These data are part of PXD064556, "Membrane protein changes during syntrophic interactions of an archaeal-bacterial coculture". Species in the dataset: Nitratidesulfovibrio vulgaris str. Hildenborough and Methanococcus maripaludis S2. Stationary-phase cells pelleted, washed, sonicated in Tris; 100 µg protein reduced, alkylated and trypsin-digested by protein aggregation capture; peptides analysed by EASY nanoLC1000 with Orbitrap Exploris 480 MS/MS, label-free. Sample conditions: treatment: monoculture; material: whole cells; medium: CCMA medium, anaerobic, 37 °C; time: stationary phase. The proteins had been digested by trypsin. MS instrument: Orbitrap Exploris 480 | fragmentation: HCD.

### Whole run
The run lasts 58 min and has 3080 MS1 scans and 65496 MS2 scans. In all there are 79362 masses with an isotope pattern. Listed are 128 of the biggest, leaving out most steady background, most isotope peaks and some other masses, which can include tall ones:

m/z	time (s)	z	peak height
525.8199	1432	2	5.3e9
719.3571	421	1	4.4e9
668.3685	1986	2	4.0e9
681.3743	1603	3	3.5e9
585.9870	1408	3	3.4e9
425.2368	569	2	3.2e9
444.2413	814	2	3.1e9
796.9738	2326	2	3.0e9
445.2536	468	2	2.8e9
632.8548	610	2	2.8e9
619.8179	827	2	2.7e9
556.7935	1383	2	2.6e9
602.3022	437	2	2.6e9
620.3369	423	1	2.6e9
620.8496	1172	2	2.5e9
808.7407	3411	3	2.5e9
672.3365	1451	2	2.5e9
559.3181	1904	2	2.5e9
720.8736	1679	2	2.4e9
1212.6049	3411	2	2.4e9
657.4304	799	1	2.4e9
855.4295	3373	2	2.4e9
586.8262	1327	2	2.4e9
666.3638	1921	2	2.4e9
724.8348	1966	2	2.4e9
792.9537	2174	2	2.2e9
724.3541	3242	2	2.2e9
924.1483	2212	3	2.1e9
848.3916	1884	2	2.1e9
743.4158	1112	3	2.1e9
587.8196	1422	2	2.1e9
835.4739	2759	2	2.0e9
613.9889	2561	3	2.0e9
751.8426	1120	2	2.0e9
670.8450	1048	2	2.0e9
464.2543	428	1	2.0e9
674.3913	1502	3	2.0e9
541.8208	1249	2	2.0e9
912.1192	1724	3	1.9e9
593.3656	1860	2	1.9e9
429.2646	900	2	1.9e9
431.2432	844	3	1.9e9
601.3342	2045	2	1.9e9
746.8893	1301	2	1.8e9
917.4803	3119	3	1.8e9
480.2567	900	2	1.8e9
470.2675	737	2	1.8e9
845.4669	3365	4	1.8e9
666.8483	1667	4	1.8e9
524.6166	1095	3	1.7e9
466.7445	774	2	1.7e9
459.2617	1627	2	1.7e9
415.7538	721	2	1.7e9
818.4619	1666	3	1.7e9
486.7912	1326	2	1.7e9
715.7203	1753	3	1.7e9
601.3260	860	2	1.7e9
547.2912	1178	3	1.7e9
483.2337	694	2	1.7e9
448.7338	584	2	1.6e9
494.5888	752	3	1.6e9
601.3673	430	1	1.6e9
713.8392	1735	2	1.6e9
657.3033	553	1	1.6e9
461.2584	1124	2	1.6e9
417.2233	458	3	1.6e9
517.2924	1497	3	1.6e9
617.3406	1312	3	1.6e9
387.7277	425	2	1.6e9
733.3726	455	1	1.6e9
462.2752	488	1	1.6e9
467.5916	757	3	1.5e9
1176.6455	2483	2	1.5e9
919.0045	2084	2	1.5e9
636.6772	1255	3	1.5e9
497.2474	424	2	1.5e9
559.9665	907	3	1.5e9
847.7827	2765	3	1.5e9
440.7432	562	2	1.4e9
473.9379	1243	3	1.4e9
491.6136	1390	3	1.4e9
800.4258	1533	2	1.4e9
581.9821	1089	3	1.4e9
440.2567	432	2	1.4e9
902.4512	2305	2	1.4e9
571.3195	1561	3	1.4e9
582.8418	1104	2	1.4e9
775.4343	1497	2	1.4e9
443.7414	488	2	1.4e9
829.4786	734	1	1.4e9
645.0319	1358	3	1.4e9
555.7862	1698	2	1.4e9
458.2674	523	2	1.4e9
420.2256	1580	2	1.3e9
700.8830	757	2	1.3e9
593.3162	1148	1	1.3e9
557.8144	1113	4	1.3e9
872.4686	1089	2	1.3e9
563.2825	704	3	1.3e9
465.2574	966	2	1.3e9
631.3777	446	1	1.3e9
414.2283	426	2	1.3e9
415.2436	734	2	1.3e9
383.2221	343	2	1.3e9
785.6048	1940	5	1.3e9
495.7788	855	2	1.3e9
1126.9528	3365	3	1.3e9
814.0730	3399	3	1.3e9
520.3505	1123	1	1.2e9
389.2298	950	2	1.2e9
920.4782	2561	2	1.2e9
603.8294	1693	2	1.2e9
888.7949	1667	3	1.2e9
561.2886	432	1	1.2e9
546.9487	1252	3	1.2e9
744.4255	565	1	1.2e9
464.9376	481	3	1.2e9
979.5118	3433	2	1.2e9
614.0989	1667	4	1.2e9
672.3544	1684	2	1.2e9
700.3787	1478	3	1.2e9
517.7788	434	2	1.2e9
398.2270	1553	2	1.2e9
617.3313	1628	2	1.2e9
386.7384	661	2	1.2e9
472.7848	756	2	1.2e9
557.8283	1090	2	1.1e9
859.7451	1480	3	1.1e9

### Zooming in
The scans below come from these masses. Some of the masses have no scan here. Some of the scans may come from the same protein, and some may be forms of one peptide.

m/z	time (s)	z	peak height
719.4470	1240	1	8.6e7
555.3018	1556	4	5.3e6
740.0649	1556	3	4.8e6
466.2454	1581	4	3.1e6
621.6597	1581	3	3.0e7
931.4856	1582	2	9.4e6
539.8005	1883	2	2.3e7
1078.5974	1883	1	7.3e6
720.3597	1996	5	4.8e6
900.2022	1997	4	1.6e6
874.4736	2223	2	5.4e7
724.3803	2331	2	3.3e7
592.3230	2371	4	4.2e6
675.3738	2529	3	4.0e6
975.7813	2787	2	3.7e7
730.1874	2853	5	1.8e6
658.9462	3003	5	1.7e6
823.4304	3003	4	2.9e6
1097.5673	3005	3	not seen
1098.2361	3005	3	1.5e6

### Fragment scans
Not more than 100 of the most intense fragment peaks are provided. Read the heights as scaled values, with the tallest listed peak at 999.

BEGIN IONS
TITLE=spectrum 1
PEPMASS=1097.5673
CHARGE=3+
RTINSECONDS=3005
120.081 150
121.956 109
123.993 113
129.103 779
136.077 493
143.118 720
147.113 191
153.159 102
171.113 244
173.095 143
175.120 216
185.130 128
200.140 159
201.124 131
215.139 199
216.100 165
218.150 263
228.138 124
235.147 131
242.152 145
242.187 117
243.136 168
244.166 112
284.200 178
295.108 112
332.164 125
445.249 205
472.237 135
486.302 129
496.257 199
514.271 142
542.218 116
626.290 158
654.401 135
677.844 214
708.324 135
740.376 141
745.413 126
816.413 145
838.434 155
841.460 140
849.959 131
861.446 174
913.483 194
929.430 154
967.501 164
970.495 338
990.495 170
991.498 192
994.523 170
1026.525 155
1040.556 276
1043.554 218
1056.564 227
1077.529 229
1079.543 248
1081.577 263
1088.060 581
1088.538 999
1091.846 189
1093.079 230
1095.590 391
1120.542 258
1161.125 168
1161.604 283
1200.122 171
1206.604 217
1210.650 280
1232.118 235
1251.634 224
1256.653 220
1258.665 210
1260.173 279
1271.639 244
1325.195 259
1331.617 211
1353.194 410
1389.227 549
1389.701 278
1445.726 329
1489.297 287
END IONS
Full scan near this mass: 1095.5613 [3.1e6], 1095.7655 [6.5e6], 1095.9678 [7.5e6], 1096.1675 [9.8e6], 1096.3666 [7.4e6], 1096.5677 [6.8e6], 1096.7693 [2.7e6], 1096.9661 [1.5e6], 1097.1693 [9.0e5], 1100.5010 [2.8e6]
Assignments: y_1-H2O at 129.103, Y immonium at 136.077, y_1 at 147.113, internal-MSL at 332.164, b_6-H2O at 496.257, b_6 at 514.271, b_7-NH3 at 626.290, y_5 at 654.401, b_10 at 970.495, y_9 at 1040.556, y_18-NH3^2+ at 1043.554, y_19^2+ at 1095.590, y_20^2+ at 1161.125, y_21^2+ at 1210.650, y_22^2+ at 1260.173, y_24^2+ at 1389.227, y_26^2+ at 1489.297
Proposed sequence: AGNASLEEVVMSLKSLYDIETGIDTEKLHK (high, 90%)

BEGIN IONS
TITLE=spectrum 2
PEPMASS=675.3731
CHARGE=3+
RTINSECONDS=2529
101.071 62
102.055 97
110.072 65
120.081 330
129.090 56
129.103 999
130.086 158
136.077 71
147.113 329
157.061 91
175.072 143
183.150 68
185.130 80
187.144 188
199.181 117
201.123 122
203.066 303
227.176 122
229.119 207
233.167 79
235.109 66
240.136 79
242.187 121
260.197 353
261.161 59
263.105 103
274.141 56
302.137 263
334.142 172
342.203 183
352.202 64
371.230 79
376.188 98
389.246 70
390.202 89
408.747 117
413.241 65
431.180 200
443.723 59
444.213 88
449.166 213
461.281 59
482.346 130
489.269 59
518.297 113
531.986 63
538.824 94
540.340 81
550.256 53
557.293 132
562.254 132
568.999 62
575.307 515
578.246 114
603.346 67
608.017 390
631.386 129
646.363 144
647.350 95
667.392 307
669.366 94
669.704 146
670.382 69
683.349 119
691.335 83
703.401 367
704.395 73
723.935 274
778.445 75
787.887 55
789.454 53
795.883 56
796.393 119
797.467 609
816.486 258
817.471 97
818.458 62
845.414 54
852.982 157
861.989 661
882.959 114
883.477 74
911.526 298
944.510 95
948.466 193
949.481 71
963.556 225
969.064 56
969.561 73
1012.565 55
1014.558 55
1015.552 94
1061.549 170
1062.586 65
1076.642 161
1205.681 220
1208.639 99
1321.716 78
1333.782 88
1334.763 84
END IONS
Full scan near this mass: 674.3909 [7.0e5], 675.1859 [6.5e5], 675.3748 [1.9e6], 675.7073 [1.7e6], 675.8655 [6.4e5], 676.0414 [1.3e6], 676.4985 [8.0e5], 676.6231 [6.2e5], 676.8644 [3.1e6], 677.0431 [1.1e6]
Assignments: E immonium at 102.055, F immonium at 120.081, y_1-H2O at 129.103, y_1-NH3 at 130.086, y_1 at 147.113, a_2 at 175.072, internal-VE-CO at 201.123, b_2 at 203.066, internal-VE at 229.119, internal-FL-CO at 233.167, y_2-H2O at 242.187, y_2 at 260.197, internal-FL at 261.161, a_3 at 274.141, b_3 at 302.137, y_6^2+ at 352.202, y_3-H2O at 371.230, internal-VEF at 376.188, y_3 at 389.246, internal-EFL at 390.202, y_7^2+ at 408.747, b_4 at 431.180, internal-KGEE at 444.213, internal-VEFL at 489.269, internal-EFLK at 518.297, y_9^2+ at 538.824, a_5 at 550.256, y_5-H2O at 557.293, y_5 at 575.307, b_5 at 578.246, y_10^2+ at 603.346, y_15^3+ at 608.017, y_16^3+ at 646.363, y_11^2+ at 667.392, p-H2O^3+ at 669.366, p-NH3^3+ at 669.704, b_6 at 691.335, y_6 at 703.401, y_12^2+ at 723.935, y_13^2+ at 797.467, y_7 at 816.486, y_14-H2O^2+ at 852.982, y_14^2+ at 861.989, b_15^2+ at 882.959, y_15^2+ at 911.526, b_8 at 948.466, y_8 at 963.556, b_9 at 1061.549, y_9 at 1076.642, y_10 at 1205.681, b_10 at 1208.639, b_11 at 1321.716, y_11 at 1333.782
Proposed sequence: SDVEFLKELFLKGEELK (very high, 99%)

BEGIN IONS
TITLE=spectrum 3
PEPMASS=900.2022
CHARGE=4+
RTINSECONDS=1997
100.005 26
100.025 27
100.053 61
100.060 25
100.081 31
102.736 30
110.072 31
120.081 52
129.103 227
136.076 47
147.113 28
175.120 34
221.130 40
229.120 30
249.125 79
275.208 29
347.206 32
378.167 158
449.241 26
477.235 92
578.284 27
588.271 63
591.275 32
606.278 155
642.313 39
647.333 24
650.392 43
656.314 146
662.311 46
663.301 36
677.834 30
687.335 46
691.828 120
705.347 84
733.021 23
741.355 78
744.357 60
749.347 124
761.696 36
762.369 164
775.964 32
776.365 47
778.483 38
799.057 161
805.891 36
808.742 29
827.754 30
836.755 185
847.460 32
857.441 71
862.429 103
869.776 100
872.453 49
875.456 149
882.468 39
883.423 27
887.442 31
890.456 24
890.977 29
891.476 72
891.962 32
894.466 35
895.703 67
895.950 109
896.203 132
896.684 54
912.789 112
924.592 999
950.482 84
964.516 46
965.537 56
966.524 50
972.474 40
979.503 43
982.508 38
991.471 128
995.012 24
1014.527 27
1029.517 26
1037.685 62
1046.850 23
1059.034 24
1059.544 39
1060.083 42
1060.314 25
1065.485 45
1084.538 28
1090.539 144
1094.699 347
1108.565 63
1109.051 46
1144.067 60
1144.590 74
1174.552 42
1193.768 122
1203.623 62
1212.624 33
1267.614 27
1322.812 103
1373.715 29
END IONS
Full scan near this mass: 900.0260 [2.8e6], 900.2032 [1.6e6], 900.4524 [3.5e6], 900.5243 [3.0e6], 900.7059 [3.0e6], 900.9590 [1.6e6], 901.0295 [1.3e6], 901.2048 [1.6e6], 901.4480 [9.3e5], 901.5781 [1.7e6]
Assignments: H immonium at 110.072, Y immonium at 136.076, y_1 at 175.120, y_3 at 347.206, y_5 at 591.275, b_11^2+ at 656.314, y_6 at 662.311, b_12^2+ at 691.828, b_13^2+ at 741.355, y_7 at 749.347, b_21^3+ at 799.057, b_14^2+ at 805.891, y_22^3+ at 808.742, b_22^3+ at 836.755, b_7 at 857.441, y_8 at 862.429, b_23^3+ at 869.776, p-H2O^4+ at 895.703, p-NH3^4+ at 895.950, p-NH3^4+ iso1 at 896.203, b_24^3+ at 912.789, b_25^3+ at 950.482, b_8 at 972.474, b_26^3+ at 979.503, y_9 at 991.471, y_19^2+ at 1059.034, y_19^2+ iso1 at 1059.544, b_29^3+ at 1084.538, y_10 at 1090.539, y_20^2+ at 1108.565, y_21^2+ at 1144.067, b_10 at 1174.552, y_11 at 1203.623, y_22^2+ at 1212.624, y_13 at 1373.715
Proposed sequence: SREENLKDAMHAVEYAKDHGLIVELSAEDATR (very high, 99%)
Looks chimeric with: TFEVEVGIPPASALIKK (2+), giving y_1 at 147.113, b_2 at 249.125, y_2 at 275.208, b_3 at 378.167, b_4 at 477.235, b_5 at 606.278, b_6 at 705.347, b_7 at 762.369, b_8 at 875.456, y_9 at 924.592, y_11 at 1094.699, y_12 at 1193.768, y_13 at 1322.812

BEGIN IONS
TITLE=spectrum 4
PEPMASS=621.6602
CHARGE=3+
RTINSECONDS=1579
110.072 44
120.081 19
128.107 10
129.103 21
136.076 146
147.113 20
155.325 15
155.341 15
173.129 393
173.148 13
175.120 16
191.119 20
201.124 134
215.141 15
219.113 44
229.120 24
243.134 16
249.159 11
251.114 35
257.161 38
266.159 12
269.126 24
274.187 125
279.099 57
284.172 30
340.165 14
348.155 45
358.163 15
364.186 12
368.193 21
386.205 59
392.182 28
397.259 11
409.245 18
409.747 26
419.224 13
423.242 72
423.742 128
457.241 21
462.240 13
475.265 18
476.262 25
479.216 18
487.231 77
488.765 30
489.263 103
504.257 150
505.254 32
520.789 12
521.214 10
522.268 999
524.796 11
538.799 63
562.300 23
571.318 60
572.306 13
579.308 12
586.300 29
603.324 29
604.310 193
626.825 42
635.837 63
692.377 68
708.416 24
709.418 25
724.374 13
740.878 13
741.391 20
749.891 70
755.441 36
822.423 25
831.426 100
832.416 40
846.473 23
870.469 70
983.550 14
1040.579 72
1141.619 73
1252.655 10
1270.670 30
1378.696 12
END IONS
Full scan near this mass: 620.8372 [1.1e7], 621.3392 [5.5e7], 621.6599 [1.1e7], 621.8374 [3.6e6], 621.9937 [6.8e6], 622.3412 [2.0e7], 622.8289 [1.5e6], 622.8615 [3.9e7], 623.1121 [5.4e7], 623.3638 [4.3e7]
Assignments: H immonium at 110.072, y_1-H2O at 129.103, Y immonium at 136.076, y_1 at 147.113, a_2 at 173.129, b_2 at 201.124, y_2-H2O at 266.159, y_2 at 284.172, internal-DIE at 358.163, b_3 at 364.186, internal-LYD at 392.182, y_3 at 397.259, b_4 at 479.216, y_9^2+ at 520.789, y_10-H2O^2+ at 562.300, y_10^2+ at 571.318, y_11-H2O^2+ at 626.825, y_11^2+ at 635.837, y_12^2+ at 692.377, y_13-H2O^2+ at 740.878, y_13-NH3^2+ at 741.391, y_13^2+ at 749.891, y_6 at 755.441, y_14-H2O^2+ at 822.423, y_14^2+ at 831.426, y_7 at 870.469, y_8 at 983.550, y_9 at 1040.579, y_10 at 1141.619, y_11-H2O at 1252.655, y_11 at 1270.670
Proposed sequence: SLYDIETGIDTEKLHK picked at isotope +1 (very high, 99%)

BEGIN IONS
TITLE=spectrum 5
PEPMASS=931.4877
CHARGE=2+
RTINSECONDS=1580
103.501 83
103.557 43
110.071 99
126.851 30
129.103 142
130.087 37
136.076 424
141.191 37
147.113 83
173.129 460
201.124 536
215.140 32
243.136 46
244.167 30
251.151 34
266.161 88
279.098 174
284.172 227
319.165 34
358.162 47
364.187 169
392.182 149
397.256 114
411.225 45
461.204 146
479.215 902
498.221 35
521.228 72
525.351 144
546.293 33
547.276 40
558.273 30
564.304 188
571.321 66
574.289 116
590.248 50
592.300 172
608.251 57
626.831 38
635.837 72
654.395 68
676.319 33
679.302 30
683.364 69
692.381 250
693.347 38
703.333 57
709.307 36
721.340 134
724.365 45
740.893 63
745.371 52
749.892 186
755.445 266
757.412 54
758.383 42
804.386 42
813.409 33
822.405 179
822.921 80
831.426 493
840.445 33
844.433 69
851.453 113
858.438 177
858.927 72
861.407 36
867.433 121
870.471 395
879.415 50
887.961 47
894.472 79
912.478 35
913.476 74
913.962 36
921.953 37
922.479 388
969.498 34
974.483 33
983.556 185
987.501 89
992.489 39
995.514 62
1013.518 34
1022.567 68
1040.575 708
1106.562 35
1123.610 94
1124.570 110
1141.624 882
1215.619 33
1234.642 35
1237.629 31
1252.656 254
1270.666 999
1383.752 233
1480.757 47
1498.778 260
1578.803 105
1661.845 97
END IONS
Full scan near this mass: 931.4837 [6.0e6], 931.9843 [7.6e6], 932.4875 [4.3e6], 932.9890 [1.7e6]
Relative to scan 1, this peptide measures about 1428.72 Da lighter. Shared peaks include scan 1's y_1, y_5 and y_9.
Assignments: H immonium at 110.071, y_1-H2O at 129.103, y_1-NH3 at 130.087, Y immonium at 136.076, y_1 at 147.113, a_2 at 173.129, b_2 at 201.124, internal-IE-CO at 215.140, internal-IE at 243.136, internal-LH at 251.151, y_2-H2O at 266.161, internal-YD at 279.098, y_2 at 284.172, internal-DIE at 358.162, b_3 at 364.187, internal-LYD at 392.182, y_3 at 397.256, b_4-H2O at 461.204, b_4 at 479.215, internal-YDIE at 521.228, y_4 at 525.351, a_5 at 564.304, y_10^2+ at 571.321, b_5-H2O at 574.289, b_5 at 592.300, y_11-H2O^2+ at 626.831, y_11^2+ at 635.837, y_5 at 654.395, y_12^2+ at 692.381, a_6 at 693.347, b_6-H2O at 703.333, b_6 at 721.340, y_13-H2O^2+ at 740.893, y_13^2+ at 749.892, y_6 at 755.445, b_7-H2O at 804.386, y_14^2+ at 831.426, b_15^2+ at 858.438, b_8-H2O at 861.407, y_7 at 870.471, b_8 at 879.415, y_15^2+ at 887.961, p-H2O^2+ at 922.479, b_9-H2O at 974.483, y_8 at 983.556, b_9 at 992.489, y_9-H2O at 1022.567, y_9 at 1040.575, y_10-H2O at 1123.610, y_10 at 1141.624, y_11-H2O at 1252.656, y_11 at 1270.666, y_12 at 1383.752, y_13-H2O at 1480.757, y_13 at 1498.778, b_14 at 1578.803, y_14 at 1661.845
Proposed sequence: SLYDIETGIDTEKLHK (very high, 99%)

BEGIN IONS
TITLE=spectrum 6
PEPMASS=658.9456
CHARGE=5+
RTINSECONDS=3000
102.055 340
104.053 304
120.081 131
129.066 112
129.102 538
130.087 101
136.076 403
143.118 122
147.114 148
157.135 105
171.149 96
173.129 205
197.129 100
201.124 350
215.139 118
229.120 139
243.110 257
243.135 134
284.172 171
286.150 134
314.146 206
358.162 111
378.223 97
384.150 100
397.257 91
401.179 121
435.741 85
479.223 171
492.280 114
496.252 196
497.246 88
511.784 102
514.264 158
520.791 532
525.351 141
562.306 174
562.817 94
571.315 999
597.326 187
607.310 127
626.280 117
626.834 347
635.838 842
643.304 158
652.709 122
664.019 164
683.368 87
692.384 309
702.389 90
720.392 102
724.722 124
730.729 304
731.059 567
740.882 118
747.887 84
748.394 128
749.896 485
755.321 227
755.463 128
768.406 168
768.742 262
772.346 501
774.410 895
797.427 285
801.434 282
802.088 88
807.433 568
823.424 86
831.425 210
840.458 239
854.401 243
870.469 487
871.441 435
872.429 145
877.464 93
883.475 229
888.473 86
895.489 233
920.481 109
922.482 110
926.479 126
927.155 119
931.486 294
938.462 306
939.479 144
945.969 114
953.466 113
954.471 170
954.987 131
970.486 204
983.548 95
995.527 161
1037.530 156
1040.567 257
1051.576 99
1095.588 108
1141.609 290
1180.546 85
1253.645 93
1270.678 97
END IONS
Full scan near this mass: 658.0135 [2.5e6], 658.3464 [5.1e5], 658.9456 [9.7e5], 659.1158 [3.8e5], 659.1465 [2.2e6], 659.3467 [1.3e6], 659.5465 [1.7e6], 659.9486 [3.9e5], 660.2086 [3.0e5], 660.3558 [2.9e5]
Same neutral mass as scan 1, at another charge and at about the same time. Recurring here: scan 1's b_6, b_10, y_1, y_9 and y_19^2+.
Assignments: E immonium at 102.055, M immonium at 104.053, b_2 at 129.066, y_1-H2O at 129.102, y_1-NH3 at 130.087, Y immonium at 136.076, y_1 at 147.114, internal-SL-CO at 173.129, internal-SL at 201.124, internal-LE-CO at 215.139, internal-EV at 229.120, b_3 at 243.110, internal-LE at 243.135, y_2 at 284.172, a_4 at 286.150, b_4 at 314.146, internal-EEV at 358.162, y_6^2+ at 378.223, b_5-NH3 at 384.150, y_3 at 397.257, b_5 at 401.179, y_7^2+ at 435.741, y_8^2+ at 492.280, b_6-H2O at 496.252, y_9-H2O^2+ at 511.784, b_6 at 514.264, y_9^2+ at 520.791, y_4 at 525.351, y_10-H2O^2+ at 562.306, y_10^2+ at 571.315, b_7-NH3 at 626.280, y_11-H2O^2+ at 626.834, y_11^2+ at 635.838, b_7 at 643.304, y_17^3+ at 664.019, y_12-H2O^2+ at 683.368, y_12^2+ at 692.384, y_19^3+ at 730.729, y_19^3+ iso1 at 731.059, y_13-H2O^2+ at 740.882, y_13^2+ at 749.896, b_8-NH3 at 755.321, b_8 at 772.346, y_20^3+ at 774.410, y_21^3+ at 807.433, p^4+ at 823.424, y_14^2+ at 831.425, y_22^3+ at 840.458, b_9-NH3 at 854.401, y_7 at 870.469, y_23^3+ at 883.475, y_16-H2O^2+ at 922.482, y_24^3+ at 926.479, y_16^2+ at 931.486, b_18-NH3^2+ at 945.969, b_10-NH3 at 953.466, b_18^2+ at 954.471, b_10 at 970.486, y_8 at 983.548, y_17^2+ at 995.527, y_9 at 1040.567, y_19^2+ at 1095.588, y_10 at 1141.609, y_11-NH3 at 1253.645, y_11 at 1270.678
Proposed sequence: AGNASLEEVVMSLKSLYDIETGIDTEKLHK (very high, 99%)

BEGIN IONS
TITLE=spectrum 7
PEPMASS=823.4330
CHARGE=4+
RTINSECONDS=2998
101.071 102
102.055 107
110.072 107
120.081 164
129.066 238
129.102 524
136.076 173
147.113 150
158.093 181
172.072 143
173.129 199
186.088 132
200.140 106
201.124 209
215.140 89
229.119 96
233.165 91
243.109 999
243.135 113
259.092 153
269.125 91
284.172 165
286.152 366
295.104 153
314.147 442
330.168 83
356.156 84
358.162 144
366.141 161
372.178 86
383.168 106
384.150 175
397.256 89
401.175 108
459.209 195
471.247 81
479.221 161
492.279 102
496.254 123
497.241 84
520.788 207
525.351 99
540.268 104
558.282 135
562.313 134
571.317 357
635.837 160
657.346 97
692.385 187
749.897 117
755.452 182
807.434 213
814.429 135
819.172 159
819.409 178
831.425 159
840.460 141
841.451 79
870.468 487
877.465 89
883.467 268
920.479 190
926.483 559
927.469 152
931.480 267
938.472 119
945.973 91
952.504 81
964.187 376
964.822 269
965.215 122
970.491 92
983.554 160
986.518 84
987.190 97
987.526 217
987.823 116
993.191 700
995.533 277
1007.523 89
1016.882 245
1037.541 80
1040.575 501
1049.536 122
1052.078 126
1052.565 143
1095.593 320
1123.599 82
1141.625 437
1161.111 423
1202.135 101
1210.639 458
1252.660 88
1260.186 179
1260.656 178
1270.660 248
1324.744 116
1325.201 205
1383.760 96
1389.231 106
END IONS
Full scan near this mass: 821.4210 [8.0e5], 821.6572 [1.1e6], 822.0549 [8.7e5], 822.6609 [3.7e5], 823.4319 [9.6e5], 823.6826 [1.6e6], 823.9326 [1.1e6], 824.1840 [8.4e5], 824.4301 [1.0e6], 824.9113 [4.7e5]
The same neutral mass as scan 6, in a different charge state and at about the same time. The peaks in common include scan 6's y_14^2+, y_16^2+, y_17^2+, y_19^2+, y_21^3+, y_22^3+, y_23^3+ and y_24^3+.
Assignments: a_2 at 101.071, E immonium at 102.055, H immonium at 110.072, b_2 at 129.066, y_1-H2O at 129.102, Y immonium at 136.076, y_1 at 147.113, internal-NA-CO at 158.093, internal-GN at 172.072, internal-SL-CO at 173.129, internal-NA at 186.088, internal-SL at 201.124, internal-LE-CO at 215.140, internal-EV at 229.119, b_3 at 243.109, internal-LE at 243.135, internal-EE at 259.092, y_2 at 284.172, a_4 at 286.152, b_4 at 314.147, internal-SLE at 330.168, internal-EEV at 358.162, internal-LEE at 372.178, b_5-H2O at 383.168, b_5-NH3 at 384.150, y_3 at 397.256, b_5 at 401.175, internal-SLEE at 459.209, internal-LEEV at 471.247, y_8^2+ at 492.279, b_6-H2O at 496.254, b_6-NH3 at 497.241, y_9^2+ at 520.788, y_4 at 525.351, y_10-H2O^2+ at 562.313, y_10^2+ at 571.317, y_11^2+ at 635.837, y_12^2+ at 692.385, y_13^2+ at 749.897, y_6 at 755.452, y_21^3+ at 807.434, p-NH3^4+ at 819.172, y_14^2+ at 831.425, y_22^3+ at 840.460, y_7 at 870.468, y_23^3+ at 883.467, y_24^3+ at 926.483, y_16^2+ at 931.480, b_18-NH3^2+ at 945.973, y_25^3+ at 964.187, b_10 at 970.491, y_8 at 983.554, y_17-H2O^2+ at 986.518, y_26^3+ at 993.191, y_17^2+ at 995.533, y_27^3+ at 1016.882, y_9 at 1040.575, y_18^2+ at 1052.078, y_19^2+ at 1095.593, y_10-H2O at 1123.599, y_10 at 1141.625, y_20^2+ at 1161.111, y_21-NH3^2+ at 1202.135, y_21^2+ at 1210.639, y_11-H2O at 1252.660, y_22^2+ at 1260.186, y_11 at 1270.660, y_12 at 1383.760, y_24^2+ at 1389.231
Proposed sequence: AGNASLEEVVMSLKSLYDIETGIDTEKLHK (very high, 99%)

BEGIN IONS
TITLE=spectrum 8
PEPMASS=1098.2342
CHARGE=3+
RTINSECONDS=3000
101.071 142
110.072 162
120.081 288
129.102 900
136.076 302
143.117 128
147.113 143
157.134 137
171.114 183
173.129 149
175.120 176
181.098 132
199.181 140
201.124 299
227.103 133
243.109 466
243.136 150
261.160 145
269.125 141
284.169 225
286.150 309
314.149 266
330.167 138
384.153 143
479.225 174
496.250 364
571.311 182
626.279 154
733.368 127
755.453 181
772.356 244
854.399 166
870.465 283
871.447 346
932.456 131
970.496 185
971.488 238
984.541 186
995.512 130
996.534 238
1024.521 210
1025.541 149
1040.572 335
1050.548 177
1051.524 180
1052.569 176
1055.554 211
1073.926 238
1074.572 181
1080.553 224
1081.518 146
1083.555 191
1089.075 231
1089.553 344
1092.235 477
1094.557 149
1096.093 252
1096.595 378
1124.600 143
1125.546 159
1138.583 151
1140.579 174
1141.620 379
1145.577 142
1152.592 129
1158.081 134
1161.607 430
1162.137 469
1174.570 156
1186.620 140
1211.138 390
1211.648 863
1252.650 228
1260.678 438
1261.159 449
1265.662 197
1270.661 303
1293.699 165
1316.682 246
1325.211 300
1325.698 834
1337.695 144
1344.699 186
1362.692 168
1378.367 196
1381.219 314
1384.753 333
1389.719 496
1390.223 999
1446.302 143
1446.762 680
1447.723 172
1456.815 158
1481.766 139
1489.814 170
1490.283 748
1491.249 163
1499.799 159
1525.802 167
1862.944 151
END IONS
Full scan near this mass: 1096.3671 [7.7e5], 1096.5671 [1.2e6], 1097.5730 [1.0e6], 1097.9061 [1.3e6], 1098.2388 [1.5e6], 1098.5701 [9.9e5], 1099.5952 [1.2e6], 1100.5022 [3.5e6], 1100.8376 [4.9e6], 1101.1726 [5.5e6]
Assignments: a_2 at 101.071, H immonium at 110.072, y_1-H2O at 129.102, Y immonium at 136.076, y_1 at 147.113, b_3 at 243.109, y_2 at 284.169, a_4 at 286.150, b_4 at 314.149, internal-SLE at 330.167, b_5-NH3 at 384.153, b_6-H2O at 496.250, y_10^2+ at 571.311, b_7-NH3 at 626.279, y_6 at 755.453, b_8 at 772.356, b_9-NH3 at 854.399, y_7 at 870.465, b_10 at 970.496, y_17^2+ at 995.512, y_9 at 1040.572, y_10-NH3 at 1124.600, y_10 at 1141.620, b_22-H2O^2+ at 1145.577, y_20-NH3^2+ at 1152.592, b_23^2+ at 1211.138, b_23^2+ iso1 at 1211.648, y_11-H2O at 1252.650, y_11 at 1270.661, b_27^2+ at 1447.723, y_13-NH3 at 1481.766
Proposed sequence: AGNASLEEVVMSLKSLYDIETGIDTEKLHK picked at isotope +2 (high, 90%)

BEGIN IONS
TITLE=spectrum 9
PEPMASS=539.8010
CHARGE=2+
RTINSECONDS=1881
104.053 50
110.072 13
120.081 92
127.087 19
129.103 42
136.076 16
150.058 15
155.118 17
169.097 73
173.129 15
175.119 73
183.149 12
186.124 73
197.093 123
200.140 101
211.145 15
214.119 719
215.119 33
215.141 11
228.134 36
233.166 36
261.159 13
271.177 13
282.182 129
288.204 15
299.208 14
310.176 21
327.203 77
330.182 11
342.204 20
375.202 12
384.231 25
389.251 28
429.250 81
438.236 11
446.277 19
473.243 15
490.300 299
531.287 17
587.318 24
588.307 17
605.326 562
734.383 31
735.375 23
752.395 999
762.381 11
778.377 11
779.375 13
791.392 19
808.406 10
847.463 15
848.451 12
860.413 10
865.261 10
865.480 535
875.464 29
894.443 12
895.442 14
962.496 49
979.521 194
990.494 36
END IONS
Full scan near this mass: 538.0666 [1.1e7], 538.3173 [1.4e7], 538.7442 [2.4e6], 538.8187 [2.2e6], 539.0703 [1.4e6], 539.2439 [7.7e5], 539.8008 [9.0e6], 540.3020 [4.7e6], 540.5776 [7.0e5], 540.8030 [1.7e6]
Assignments: F immonium at 120.081, y_1 at 175.119, a_2 at 186.124, b_2-NH3 at 197.093, internal-NI-CO at 200.140, b_2 at 214.119, internal-TL at 215.141, internal-NI at 228.134, internal-IF-CO at 233.166, internal-IF at 261.159, y_2-NH3 at 271.177, y_2 at 288.204, a_3 at 299.208, b_3-NH3 at 310.176, b_3 at 327.203, internal-NIF at 375.202, y_3 at 389.251, y_4 at 490.300, p-NH3^2+ at 531.287, y_5-H2O at 587.318, y_5 at 605.326, y_6-H2O at 734.383, y_6-NH3 at 735.375, y_6 at 752.395, b_7 at 791.392, y_7-H2O at 847.463, y_7-NH3 at 848.451, y_7 at 865.480, y_8-NH3 at 962.496, y_8 at 979.521
Proposed sequence: VNIFDTTLR (very high, 99%)

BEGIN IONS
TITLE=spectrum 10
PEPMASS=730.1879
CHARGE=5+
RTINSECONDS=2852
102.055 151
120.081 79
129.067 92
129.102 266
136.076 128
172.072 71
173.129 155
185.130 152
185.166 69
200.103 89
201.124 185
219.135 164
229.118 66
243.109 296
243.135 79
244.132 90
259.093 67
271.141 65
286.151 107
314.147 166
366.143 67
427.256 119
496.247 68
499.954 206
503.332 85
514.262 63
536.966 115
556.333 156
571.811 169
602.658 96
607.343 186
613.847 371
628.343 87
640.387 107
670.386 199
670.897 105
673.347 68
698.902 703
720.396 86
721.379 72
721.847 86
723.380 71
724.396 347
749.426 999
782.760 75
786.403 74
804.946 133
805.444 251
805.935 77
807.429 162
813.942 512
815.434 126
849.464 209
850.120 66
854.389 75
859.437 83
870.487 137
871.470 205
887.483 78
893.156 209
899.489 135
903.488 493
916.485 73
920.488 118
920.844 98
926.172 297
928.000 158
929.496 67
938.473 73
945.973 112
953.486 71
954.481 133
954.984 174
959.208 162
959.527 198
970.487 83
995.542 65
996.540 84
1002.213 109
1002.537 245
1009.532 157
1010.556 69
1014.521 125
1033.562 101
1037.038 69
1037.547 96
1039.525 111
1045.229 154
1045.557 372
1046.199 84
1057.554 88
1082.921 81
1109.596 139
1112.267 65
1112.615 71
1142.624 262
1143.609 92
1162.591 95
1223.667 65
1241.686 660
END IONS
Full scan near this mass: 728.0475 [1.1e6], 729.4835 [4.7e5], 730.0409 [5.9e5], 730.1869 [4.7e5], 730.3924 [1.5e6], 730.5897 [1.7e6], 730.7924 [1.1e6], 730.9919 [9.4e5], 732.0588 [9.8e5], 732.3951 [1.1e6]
Relative to scan 7, the neutral mass is about 356.20 Da heavier. The peaks in common include scan 7's b_2, b_3, b_4 and b_10. Moved by the same mass, divided by the ion's charge: that scan's y_2 to 640.387 (y_5 here), y_8^2+ to 670.386 (y_11^2+ here), y_9^2+ to 698.902 (y_12^2+ here), y_10^2+ to 749.426 (y_13^2+ here), y_11^2+ to 813.942 (y_14^2+ here).
Assignments: E immonium at 102.055, b_2 at 129.067, Y immonium at 136.076, internal-GN at 172.072, internal-SL-CO at 173.129, internal-SL at 201.124, internal-EV at 229.118, b_3 at 243.109, internal-LE at 243.135, internal-EE at 259.093, a_4 at 286.151, b_4 at 314.147, b_6-H2O at 496.247, y_13^3+ at 499.954, y_4 at 503.332, b_6 at 514.262, y_9^2+ at 556.333, y_10^2+ at 613.847, y_5 at 640.387, y_11^2+ at 670.386, y_17^3+ at 673.347, y_12^2+ at 698.902, y_13^2+ at 749.426, y_20^3+ at 782.760, y_14-H2O^2+ at 804.946, y_14-NH3^2+ at 805.444, y_14^2+ at 813.942, b_16^2+ at 815.434, y_22^3+ at 849.464, b_9-NH3 at 854.389, y_15^2+ at 870.487, y_23^3+ at 893.156, y_24^3+ at 926.172, y_16^2+ at 928.000, b_18-NH3^2+ at 945.973, b_18^2+ at 954.481, b_18^2+ iso1 at 954.984, y_25^3+ at 959.208, b_10 at 970.487, y_26^3+ at 1002.213, y_17^2+ at 1009.532, y_27^3+ at 1045.229, y_27^3+ iso1 at 1045.557, y_18-NH3^2+ at 1057.554, y_28^3+ at 1082.921, y_19^2+ at 1109.596
Proposed sequence: AGNASLEEVVMSLKSLYDIETGIDTEKLHKISR (very high, 99%)
Looks chimeric with: LALELDMIDKVIS (2+), giving b_2 at 185.130, y_2 at 219.135, b_4 at 427.256, b_8 at 899.489, b_9 at 1014.521, y_9 at 1033.562, b_10 at 1142.624, b_11 at 1241.686

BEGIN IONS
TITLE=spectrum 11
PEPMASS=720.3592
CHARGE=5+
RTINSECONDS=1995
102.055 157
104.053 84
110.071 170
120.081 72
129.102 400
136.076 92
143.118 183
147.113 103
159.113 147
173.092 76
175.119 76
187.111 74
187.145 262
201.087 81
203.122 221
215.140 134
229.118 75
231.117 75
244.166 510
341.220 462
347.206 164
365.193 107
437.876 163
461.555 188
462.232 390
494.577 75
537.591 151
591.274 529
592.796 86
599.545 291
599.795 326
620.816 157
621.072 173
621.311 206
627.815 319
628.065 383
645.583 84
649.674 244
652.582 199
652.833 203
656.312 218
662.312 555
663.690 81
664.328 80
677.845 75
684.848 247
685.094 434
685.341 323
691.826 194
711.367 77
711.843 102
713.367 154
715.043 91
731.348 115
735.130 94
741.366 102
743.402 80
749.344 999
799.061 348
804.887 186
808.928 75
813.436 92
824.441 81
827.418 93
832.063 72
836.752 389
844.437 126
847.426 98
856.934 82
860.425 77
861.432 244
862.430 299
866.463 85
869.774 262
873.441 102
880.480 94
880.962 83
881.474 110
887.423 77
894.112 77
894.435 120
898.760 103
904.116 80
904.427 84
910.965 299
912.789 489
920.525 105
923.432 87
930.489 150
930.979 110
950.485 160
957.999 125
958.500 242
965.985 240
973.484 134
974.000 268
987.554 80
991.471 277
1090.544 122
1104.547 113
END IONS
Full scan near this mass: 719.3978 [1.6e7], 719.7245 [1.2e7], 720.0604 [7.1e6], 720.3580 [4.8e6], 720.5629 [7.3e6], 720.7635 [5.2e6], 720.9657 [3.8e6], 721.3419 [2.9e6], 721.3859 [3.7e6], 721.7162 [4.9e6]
Same neutral mass as scan 3, in a different charge state and at about the same time. Shared peaks include scan 3's y_1, y_3, y_5, y_6, y_7, y_8, y_9 and y_10.
Assignments: E immonium at 102.055, M immonium at 104.053, H immonium at 110.071, Y immonium at 136.076, y_1 at 175.119, y_3 at 347.206, b_11^3+ at 437.876, b_12^3+ at 461.555, y_4 at 462.232, b_13^3+ at 494.577, b_14^3+ at 537.591, y_5 at 591.274, b_11^2+ at 656.312, y_6 at 662.312, b_12^2+ at 691.826, b_13^2+ at 741.366, y_7 at 749.344, b_21^3+ at 799.061, b_22^3+ at 836.752, y_8 at 862.430, b_23^3+ at 869.774, b_15^2+ at 887.423, b_24^3+ at 912.789, b_25^3+ at 950.485, y_9 at 991.471, y_10 at 1090.544
Proposed sequence: SREENLKDAMHAVEYAKDHGLIVELSAEDATR (high, 90%)

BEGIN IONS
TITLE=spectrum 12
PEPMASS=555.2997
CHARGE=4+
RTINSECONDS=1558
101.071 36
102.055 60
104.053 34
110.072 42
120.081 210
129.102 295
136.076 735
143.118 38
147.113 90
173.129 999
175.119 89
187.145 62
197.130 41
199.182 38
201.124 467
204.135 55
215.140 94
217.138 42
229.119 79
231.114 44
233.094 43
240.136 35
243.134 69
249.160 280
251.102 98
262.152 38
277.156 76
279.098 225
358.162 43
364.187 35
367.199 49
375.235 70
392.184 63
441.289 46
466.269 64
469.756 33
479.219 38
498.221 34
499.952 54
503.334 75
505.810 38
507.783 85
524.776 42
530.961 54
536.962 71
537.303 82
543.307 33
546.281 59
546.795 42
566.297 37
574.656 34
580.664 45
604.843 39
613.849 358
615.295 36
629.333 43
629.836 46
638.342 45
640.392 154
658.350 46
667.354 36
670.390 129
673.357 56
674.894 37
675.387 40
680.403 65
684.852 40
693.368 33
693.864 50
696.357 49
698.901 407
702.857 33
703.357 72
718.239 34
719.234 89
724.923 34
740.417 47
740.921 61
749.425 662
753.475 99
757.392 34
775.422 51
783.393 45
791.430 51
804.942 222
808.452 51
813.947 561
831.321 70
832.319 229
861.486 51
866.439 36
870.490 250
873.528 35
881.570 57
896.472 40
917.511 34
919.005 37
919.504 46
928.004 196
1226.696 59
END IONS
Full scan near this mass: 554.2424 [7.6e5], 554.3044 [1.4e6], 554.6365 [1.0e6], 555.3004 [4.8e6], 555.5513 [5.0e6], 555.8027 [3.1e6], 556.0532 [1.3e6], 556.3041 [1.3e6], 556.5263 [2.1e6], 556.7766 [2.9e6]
Compared with scan 5, the neutral mass is about 356.21 Da heavier. Recurring here: that scan's b_2, b_3 and b_4. Shifted by that mass: that scan's y_1 to 503.334 (y_4 here), y_2 to 640.392 (y_5 here), y_3 to 753.475 (y_6 here), y_4 to 881.570 (y_7 here), y_7 to 1226.696 (y_10 here).
Assignments: E immonium at 102.055, H immonium at 110.072, Y immonium at 136.076, a_2 at 173.129, y_1 at 175.119, b_2 at 201.124, internal-IE-CO at 215.140, internal-DI at 229.119, internal-IE at 243.134, internal-LY-CO at 249.160, internal-YD-CO at 251.102, y_2 at 262.152, internal-LY at 277.156, internal-YD at 279.098, internal-DIE at 358.162, b_3 at 364.187, y_3 at 375.235, internal-LYD at 392.184, y_7^2+ at 441.289, y_12^3+ at 466.269, b_4 at 479.219, y_13^3+ at 499.952, y_4 at 503.334, y_8^2+ at 505.810, y_15^3+ at 580.664, y_10-H2O^2+ at 604.843, y_10^2+ at 613.849, y_5 at 640.392, y_11^2+ at 670.390, y_17^3+ at 673.357, y_12^2+ at 698.901, y_13-H2O^2+ at 740.417, y_13-H2O^2+ iso1 at 740.921, y_13^2+ at 749.425, y_6 at 753.475, y_14-H2O^2+ at 804.942, y_14^2+ at 813.947, y_15-H2O^2+ at 861.486, y_15^2+ at 870.490, y_7 at 881.570, y_16-H2O^2+ at 919.005, y_16-H2O^2+ iso1 at 919.504, y_16^2+ at 928.004, y_10 at 1226.696
Proposed sequence: SLYDIETGIDTEKLHKISR (very high, 99%)

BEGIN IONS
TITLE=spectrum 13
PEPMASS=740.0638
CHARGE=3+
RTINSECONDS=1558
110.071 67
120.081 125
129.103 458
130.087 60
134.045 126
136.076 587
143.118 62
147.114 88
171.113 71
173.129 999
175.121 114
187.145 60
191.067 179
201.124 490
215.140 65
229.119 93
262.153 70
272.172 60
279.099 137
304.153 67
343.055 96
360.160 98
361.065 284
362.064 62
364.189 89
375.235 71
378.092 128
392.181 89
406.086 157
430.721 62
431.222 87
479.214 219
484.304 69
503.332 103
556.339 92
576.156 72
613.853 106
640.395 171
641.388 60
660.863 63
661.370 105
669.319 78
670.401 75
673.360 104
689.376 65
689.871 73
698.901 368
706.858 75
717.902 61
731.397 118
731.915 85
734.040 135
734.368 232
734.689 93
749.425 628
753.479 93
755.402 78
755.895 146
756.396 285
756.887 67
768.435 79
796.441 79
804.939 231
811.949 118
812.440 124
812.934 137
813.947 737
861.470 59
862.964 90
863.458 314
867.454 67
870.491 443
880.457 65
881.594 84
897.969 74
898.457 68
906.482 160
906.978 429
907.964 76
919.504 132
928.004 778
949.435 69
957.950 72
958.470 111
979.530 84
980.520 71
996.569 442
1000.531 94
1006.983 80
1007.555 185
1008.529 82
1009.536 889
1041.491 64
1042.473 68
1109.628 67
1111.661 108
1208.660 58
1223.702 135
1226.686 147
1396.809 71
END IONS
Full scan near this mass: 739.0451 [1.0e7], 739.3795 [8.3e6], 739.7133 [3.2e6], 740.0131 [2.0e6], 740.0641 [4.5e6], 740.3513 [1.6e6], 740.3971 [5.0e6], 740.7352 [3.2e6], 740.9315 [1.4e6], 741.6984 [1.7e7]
Same neutral mass as scan 12, in a different charge state and at about the same time. The peaks in common include that scan's y_10^2+, y_11^2+, y_12^2+, y_13^2+, y_14^2+, y_15^2+, y_16^2+ and y_17^3+.
Assignments: H immonium at 110.071, Y immonium at 136.076, internal-GI-CO at 143.118, internal-GI at 171.113, a_2 at 173.129, y_1 at 175.121, b_2 at 201.124, internal-DI at 229.119, y_2 at 262.153, internal-YD at 279.099, b_3 at 364.189, y_3 at 375.235, internal-LYD at 392.181, b_4 at 479.214, y_4 at 503.332, y_9^2+ at 556.339, y_10^2+ at 613.853, y_5 at 640.395, y_11^2+ at 670.401, y_17^3+ at 673.360, y_12^2+ at 698.901, y_13^2+ at 749.425, y_6 at 753.479, y_14-H2O^2+ at 804.939, y_14^2+ at 813.947, y_15^2+ at 870.491, y_16-NH3^2+ at 919.504, y_16^2+ at 928.004, y_17-H2O^2+ at 1000.531, y_17^2+ at 1009.536, y_9 at 1111.661, y_10 at 1226.686, y_12 at 1396.809
Proposed sequence: SLYDIETGIDTEKLHKISR (very high, 99%)

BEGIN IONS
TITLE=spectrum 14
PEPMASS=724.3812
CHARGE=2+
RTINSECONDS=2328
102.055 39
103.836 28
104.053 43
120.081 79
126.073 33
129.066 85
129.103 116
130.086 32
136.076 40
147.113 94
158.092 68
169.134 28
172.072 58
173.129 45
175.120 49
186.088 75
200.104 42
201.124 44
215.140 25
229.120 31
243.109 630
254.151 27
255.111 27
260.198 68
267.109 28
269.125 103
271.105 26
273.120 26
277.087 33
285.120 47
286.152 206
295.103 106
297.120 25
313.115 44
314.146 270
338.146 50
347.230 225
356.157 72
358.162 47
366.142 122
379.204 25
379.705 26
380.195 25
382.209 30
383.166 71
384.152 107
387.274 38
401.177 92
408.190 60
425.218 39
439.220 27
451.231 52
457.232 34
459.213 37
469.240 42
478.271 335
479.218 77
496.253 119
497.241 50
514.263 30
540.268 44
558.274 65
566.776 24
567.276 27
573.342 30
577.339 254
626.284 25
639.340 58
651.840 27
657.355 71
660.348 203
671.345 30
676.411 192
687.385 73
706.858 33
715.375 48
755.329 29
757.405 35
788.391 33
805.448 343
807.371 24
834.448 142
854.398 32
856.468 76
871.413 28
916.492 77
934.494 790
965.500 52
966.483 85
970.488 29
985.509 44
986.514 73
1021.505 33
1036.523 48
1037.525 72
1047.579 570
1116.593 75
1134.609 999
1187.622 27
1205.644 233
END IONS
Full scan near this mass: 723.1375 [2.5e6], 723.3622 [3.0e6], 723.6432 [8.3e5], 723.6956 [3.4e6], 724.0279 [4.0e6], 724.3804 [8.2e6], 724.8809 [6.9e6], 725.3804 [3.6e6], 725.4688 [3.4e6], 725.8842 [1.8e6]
Relative to scan 1, the neutral mass is about 1842.93 Da lighter. Shared peaks include scan 1's b_6, b_10 and y_1.
Assignments: E immonium at 102.055, M immonium at 104.053, b_2 at 129.066, y_1-H2O at 129.103, y_1-NH3 at 130.086, y_1 at 147.113, internal-NA-CO at 158.092, internal-GN at 172.072, internal-SL-CO at 173.129, internal-NA at 186.088, internal-SL at 201.124, internal-EV at 229.120, b_3 at 243.109, internal-NAS-H2O at 255.111, y_2 at 260.198, internal-NAS at 273.120, a_4 at 286.152, b_4-NH3 at 297.120, b_4 at 314.146, y_3 at 347.230, internal-EEV at 358.162, b_5-H2O at 383.166, b_5-NH3 at 384.152, b_5 at 401.177, internal-EEVV at 457.232, internal-SLEE at 459.213, y_4 at 478.271, b_6-H2O at 496.253, b_6-NH3 at 497.241, b_6 at 514.263, y_5 at 577.339, b_7-NH3 at 626.284, y_12-NH3^2+ at 651.840, y_12^2+ at 660.348, y_6 at 676.411, p-H2O^2+ at 715.375, b_8-NH3 at 755.329, y_7 at 805.448, b_9-NH3 at 854.398, b_9 at 871.413, y_8 at 934.494, b_10 at 970.488, y_9 at 1047.579, y_10-H2O at 1116.593, y_10 at 1134.609, y_11 at 1205.644
Proposed sequence: AGNASLEEVVMSLK (very high, 99%)
Looks chimeric with: RQFLDPVEM(ox)AMFNADVIR (3+), giving y_1 at 175.120, y_3 at 387.274, y_6 at 687.385, b_6 at 757.405, y_7 at 834.448, b_7 at 856.468, b_8 at 985.509, y_9 at 1036.523

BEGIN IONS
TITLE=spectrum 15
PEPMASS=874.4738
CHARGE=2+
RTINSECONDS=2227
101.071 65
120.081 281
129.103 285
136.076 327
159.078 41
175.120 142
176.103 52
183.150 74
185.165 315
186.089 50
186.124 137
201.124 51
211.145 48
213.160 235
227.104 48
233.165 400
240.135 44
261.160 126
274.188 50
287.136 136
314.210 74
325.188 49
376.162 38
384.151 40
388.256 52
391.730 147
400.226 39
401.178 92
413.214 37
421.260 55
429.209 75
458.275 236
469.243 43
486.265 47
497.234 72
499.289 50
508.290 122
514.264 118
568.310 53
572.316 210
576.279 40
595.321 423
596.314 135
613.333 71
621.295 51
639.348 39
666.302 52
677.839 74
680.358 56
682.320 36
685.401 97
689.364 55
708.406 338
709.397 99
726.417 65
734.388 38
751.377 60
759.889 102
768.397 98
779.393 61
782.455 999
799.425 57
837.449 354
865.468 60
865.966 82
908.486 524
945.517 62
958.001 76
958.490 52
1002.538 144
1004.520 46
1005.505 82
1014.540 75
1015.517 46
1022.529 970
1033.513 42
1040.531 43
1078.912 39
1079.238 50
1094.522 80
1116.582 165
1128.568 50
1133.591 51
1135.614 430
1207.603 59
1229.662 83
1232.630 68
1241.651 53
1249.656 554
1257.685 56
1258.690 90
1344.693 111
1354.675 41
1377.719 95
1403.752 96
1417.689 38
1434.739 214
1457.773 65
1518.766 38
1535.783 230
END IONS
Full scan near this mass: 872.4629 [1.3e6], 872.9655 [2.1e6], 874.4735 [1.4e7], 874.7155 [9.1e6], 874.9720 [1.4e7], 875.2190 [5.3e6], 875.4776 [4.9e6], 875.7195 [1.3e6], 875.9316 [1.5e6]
Assignments: Q immonium at 101.071, F immonium at 120.081, internal-TG at 159.078, y_1 at 175.120, a_2 at 185.165, internal-GQ at 186.089, internal-VT at 201.124, b_2 at 213.160, y_2 at 274.188, internal-TGQ at 287.136, b_3 at 314.210, internal-TGQN at 401.178, internal-GQNL at 413.214, y_3 at 421.260, b_5 at 499.289, y_4 at 508.290, y_10^2+ at 568.310, y_5 at 595.321, b_6 at 613.333, y_12-H2O^2+ at 680.358, y_12^2+ at 689.364, y_6 at 708.406, b_7-NH3 at 709.397, b_7 at 726.417, y_14-NH3^2+ at 759.889, y_14^2+ at 768.397, y_7 at 837.449, p-H2O^2+ at 865.468, p-NH3^2+ at 865.966, y_8 at 908.486, y_9-H2O at 1004.520, y_9-NH3 at 1005.505, y_9 at 1022.529, b_10 at 1040.531, y_10 at 1135.614, y_11-NH3 at 1232.630, y_11 at 1249.656, y_12 at 1377.719, y_13 at 1434.739, y_14-NH3 at 1518.766, y_14 at 1535.783
Proposed sequence: LVTGQNLNAEISSFVR (very high, 99%)
Looks chimeric with: IFNGAGKPLDGGPEIIAEEKLDINGYPLNPVSR (4+), giving b_2 at 261.160, y_4 at 458.275, y_5 at 572.316, y_6 at 685.401, y_7 at 782.455, y_8 at 945.517, y_9 at 1002.538, y_10 at 1116.582, y_11 at 1229.662, y_12 at 1344.693, y_13 at 1457.773

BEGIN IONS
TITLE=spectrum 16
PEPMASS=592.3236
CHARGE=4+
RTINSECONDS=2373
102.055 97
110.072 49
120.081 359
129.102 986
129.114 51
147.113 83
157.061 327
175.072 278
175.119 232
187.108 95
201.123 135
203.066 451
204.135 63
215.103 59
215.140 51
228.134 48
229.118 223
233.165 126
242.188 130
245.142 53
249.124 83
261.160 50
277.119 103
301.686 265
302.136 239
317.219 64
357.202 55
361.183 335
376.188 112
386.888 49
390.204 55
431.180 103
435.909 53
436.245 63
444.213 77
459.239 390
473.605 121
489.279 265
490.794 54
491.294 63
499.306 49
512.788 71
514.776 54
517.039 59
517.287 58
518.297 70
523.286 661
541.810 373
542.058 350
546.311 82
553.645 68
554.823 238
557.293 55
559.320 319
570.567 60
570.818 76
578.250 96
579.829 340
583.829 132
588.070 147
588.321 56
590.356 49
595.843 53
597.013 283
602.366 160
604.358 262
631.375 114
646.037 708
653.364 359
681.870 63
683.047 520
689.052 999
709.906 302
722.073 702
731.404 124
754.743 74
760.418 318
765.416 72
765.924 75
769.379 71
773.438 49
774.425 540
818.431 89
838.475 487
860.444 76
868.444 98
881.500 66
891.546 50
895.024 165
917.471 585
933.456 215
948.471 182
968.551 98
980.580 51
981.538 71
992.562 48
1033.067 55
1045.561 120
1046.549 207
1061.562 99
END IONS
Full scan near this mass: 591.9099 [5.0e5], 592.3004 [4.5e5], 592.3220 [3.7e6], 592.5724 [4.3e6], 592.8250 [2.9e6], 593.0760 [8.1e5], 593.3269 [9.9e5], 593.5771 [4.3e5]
Relative to scan 2, the neutral mass is about 342.17 Da heavier. Shared peaks include that scan's b_2, b_3, b_4, b_5, b_8 and b_9. Shifted by that mass: scan 2's y_1 to 489.279 (y_4 here), y_2 to 602.366 (y_5 here), y_3 to 731.404 (y_6 here), y_5 to 917.471 (y_8 here), y_6 to 1045.561 (y_9 here).
Assignments: E immonium at 102.055, F immonium at 120.081, R immonium at 129.114, a_2 at 175.072, y_1 at 175.119, internal-DV-CO at 187.108, internal-VE-CO at 201.123, b_2 at 203.066, internal-DV at 215.103, internal-VE at 229.118, internal-FL-CO at 233.165, internal-LK at 242.188, y_4^2+ at 245.142, internal-EF-CO at 249.124, internal-FL at 261.160, internal-EF at 277.119, y_5^2+ at 301.686, b_3 at 302.136, y_6-H2O^2+ at 357.202, y_3 at 361.183, internal-VEF at 376.188, y_10^3+ at 386.888, internal-EFL at 390.204, b_4 at 431.180, y_11^3+ at 435.909, y_11^3+ iso1 at 436.245, internal-KGEE at 444.213, y_8^2+ at 459.239, y_12^3+ at 473.605, y_4 at 489.279, y_9-NH3^2+ at 514.776, y_17^4+ at 517.039, y_17^4+ iso1 at 517.287, internal-EFLK at 518.297, y_9^2+ at 523.286, y_18^4+ at 541.810, y_18^4+ iso1 at 542.058, y_14^3+ at 559.320, y_19^4+ at 570.567, y_10-H2O^2+ at 570.818, b_5 at 578.250, y_10^2+ at 579.829, p-NH3^4+ at 588.070, p-NH3^4+ iso1 at 588.321, y_15^3+ at 597.013, y_5 at 602.366, y_16^3+ at 646.037, y_11^2+ at 653.364, y_17^3+ at 689.052, y_12^2+ at 709.906, y_18^3+ at 722.073, y_6 at 731.404, y_19^3+ at 760.418, y_13-H2O^2+ at 765.416, y_13-H2O^2+ iso1 at 765.924, y_13^2+ at 774.425, b_14^2+ at 818.431, y_14^2+ at 838.475, y_7 at 860.444, y_15^2+ at 895.024, y_8 at 917.471, b_8 at 948.471, y_16^2+ at 968.551, y_17^2+ at 1033.067, y_9 at 1045.561, b_9 at 1061.562
Proposed sequence: SDVEFLKELFLKGEELKADR (very high, 99%)

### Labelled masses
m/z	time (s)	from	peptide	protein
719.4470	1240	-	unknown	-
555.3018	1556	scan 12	SLYDIETGIDTEKLHKISR	cimA
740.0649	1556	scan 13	SLYDIETGIDTEKLHKISR	cimA
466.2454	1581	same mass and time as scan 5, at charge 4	SLYDIETGIDTEKLHK	cimA
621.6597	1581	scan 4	SLYDIETGIDTEKLHK picked at isotope +1	cimA
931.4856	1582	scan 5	SLYDIETGIDTEKLHK	cimA
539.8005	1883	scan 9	VNIFDTTLR	cimA
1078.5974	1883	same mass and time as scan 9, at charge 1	VNIFDTTLR	cimA
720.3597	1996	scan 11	SREENLKDAMHAVEYAKDHGLIVELSAEDATR	cimA
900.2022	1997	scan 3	SREENLKDAMHAVEYAKDHGLIVELSAEDATR	cimA
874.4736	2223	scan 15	LVTGQNLNAEISSFVR	cimA
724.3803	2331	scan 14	AGNASLEEVVMSLK	cimA
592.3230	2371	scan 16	SDVEFLKELFLKGEELKADR	cimA
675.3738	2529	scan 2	SDVEFLKELFLKGEELK	cimA
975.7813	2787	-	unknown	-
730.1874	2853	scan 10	AGNASLEEVVMSLKSLYDIETGIDTEKLHKISR	cimA
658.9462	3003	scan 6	AGNASLEEVVMSLKSLYDIETGIDTEKLHK	cimA
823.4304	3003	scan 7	AGNASLEEVVMSLKSLYDIETGIDTEKLHK	cimA
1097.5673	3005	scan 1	AGNASLEEVVMSLKSLYDIETGIDTEKLHK	cimA
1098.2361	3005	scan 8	AGNASLEEVVMSLKSLYDIETGIDTEKLHK picked at isotope +2	cimA

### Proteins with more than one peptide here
- Scans 1, 2, 3, 4, 5, 6, 7, 8, 9, 10, 11, 12, 13, 14, 15 and 16: 10 peptides of Putative (R)-citramalate synthase CimA (cimA, Q6LYH3). These scans cover residues 2-10, 57-72, 107-158 and 225-257 of its 492 residues.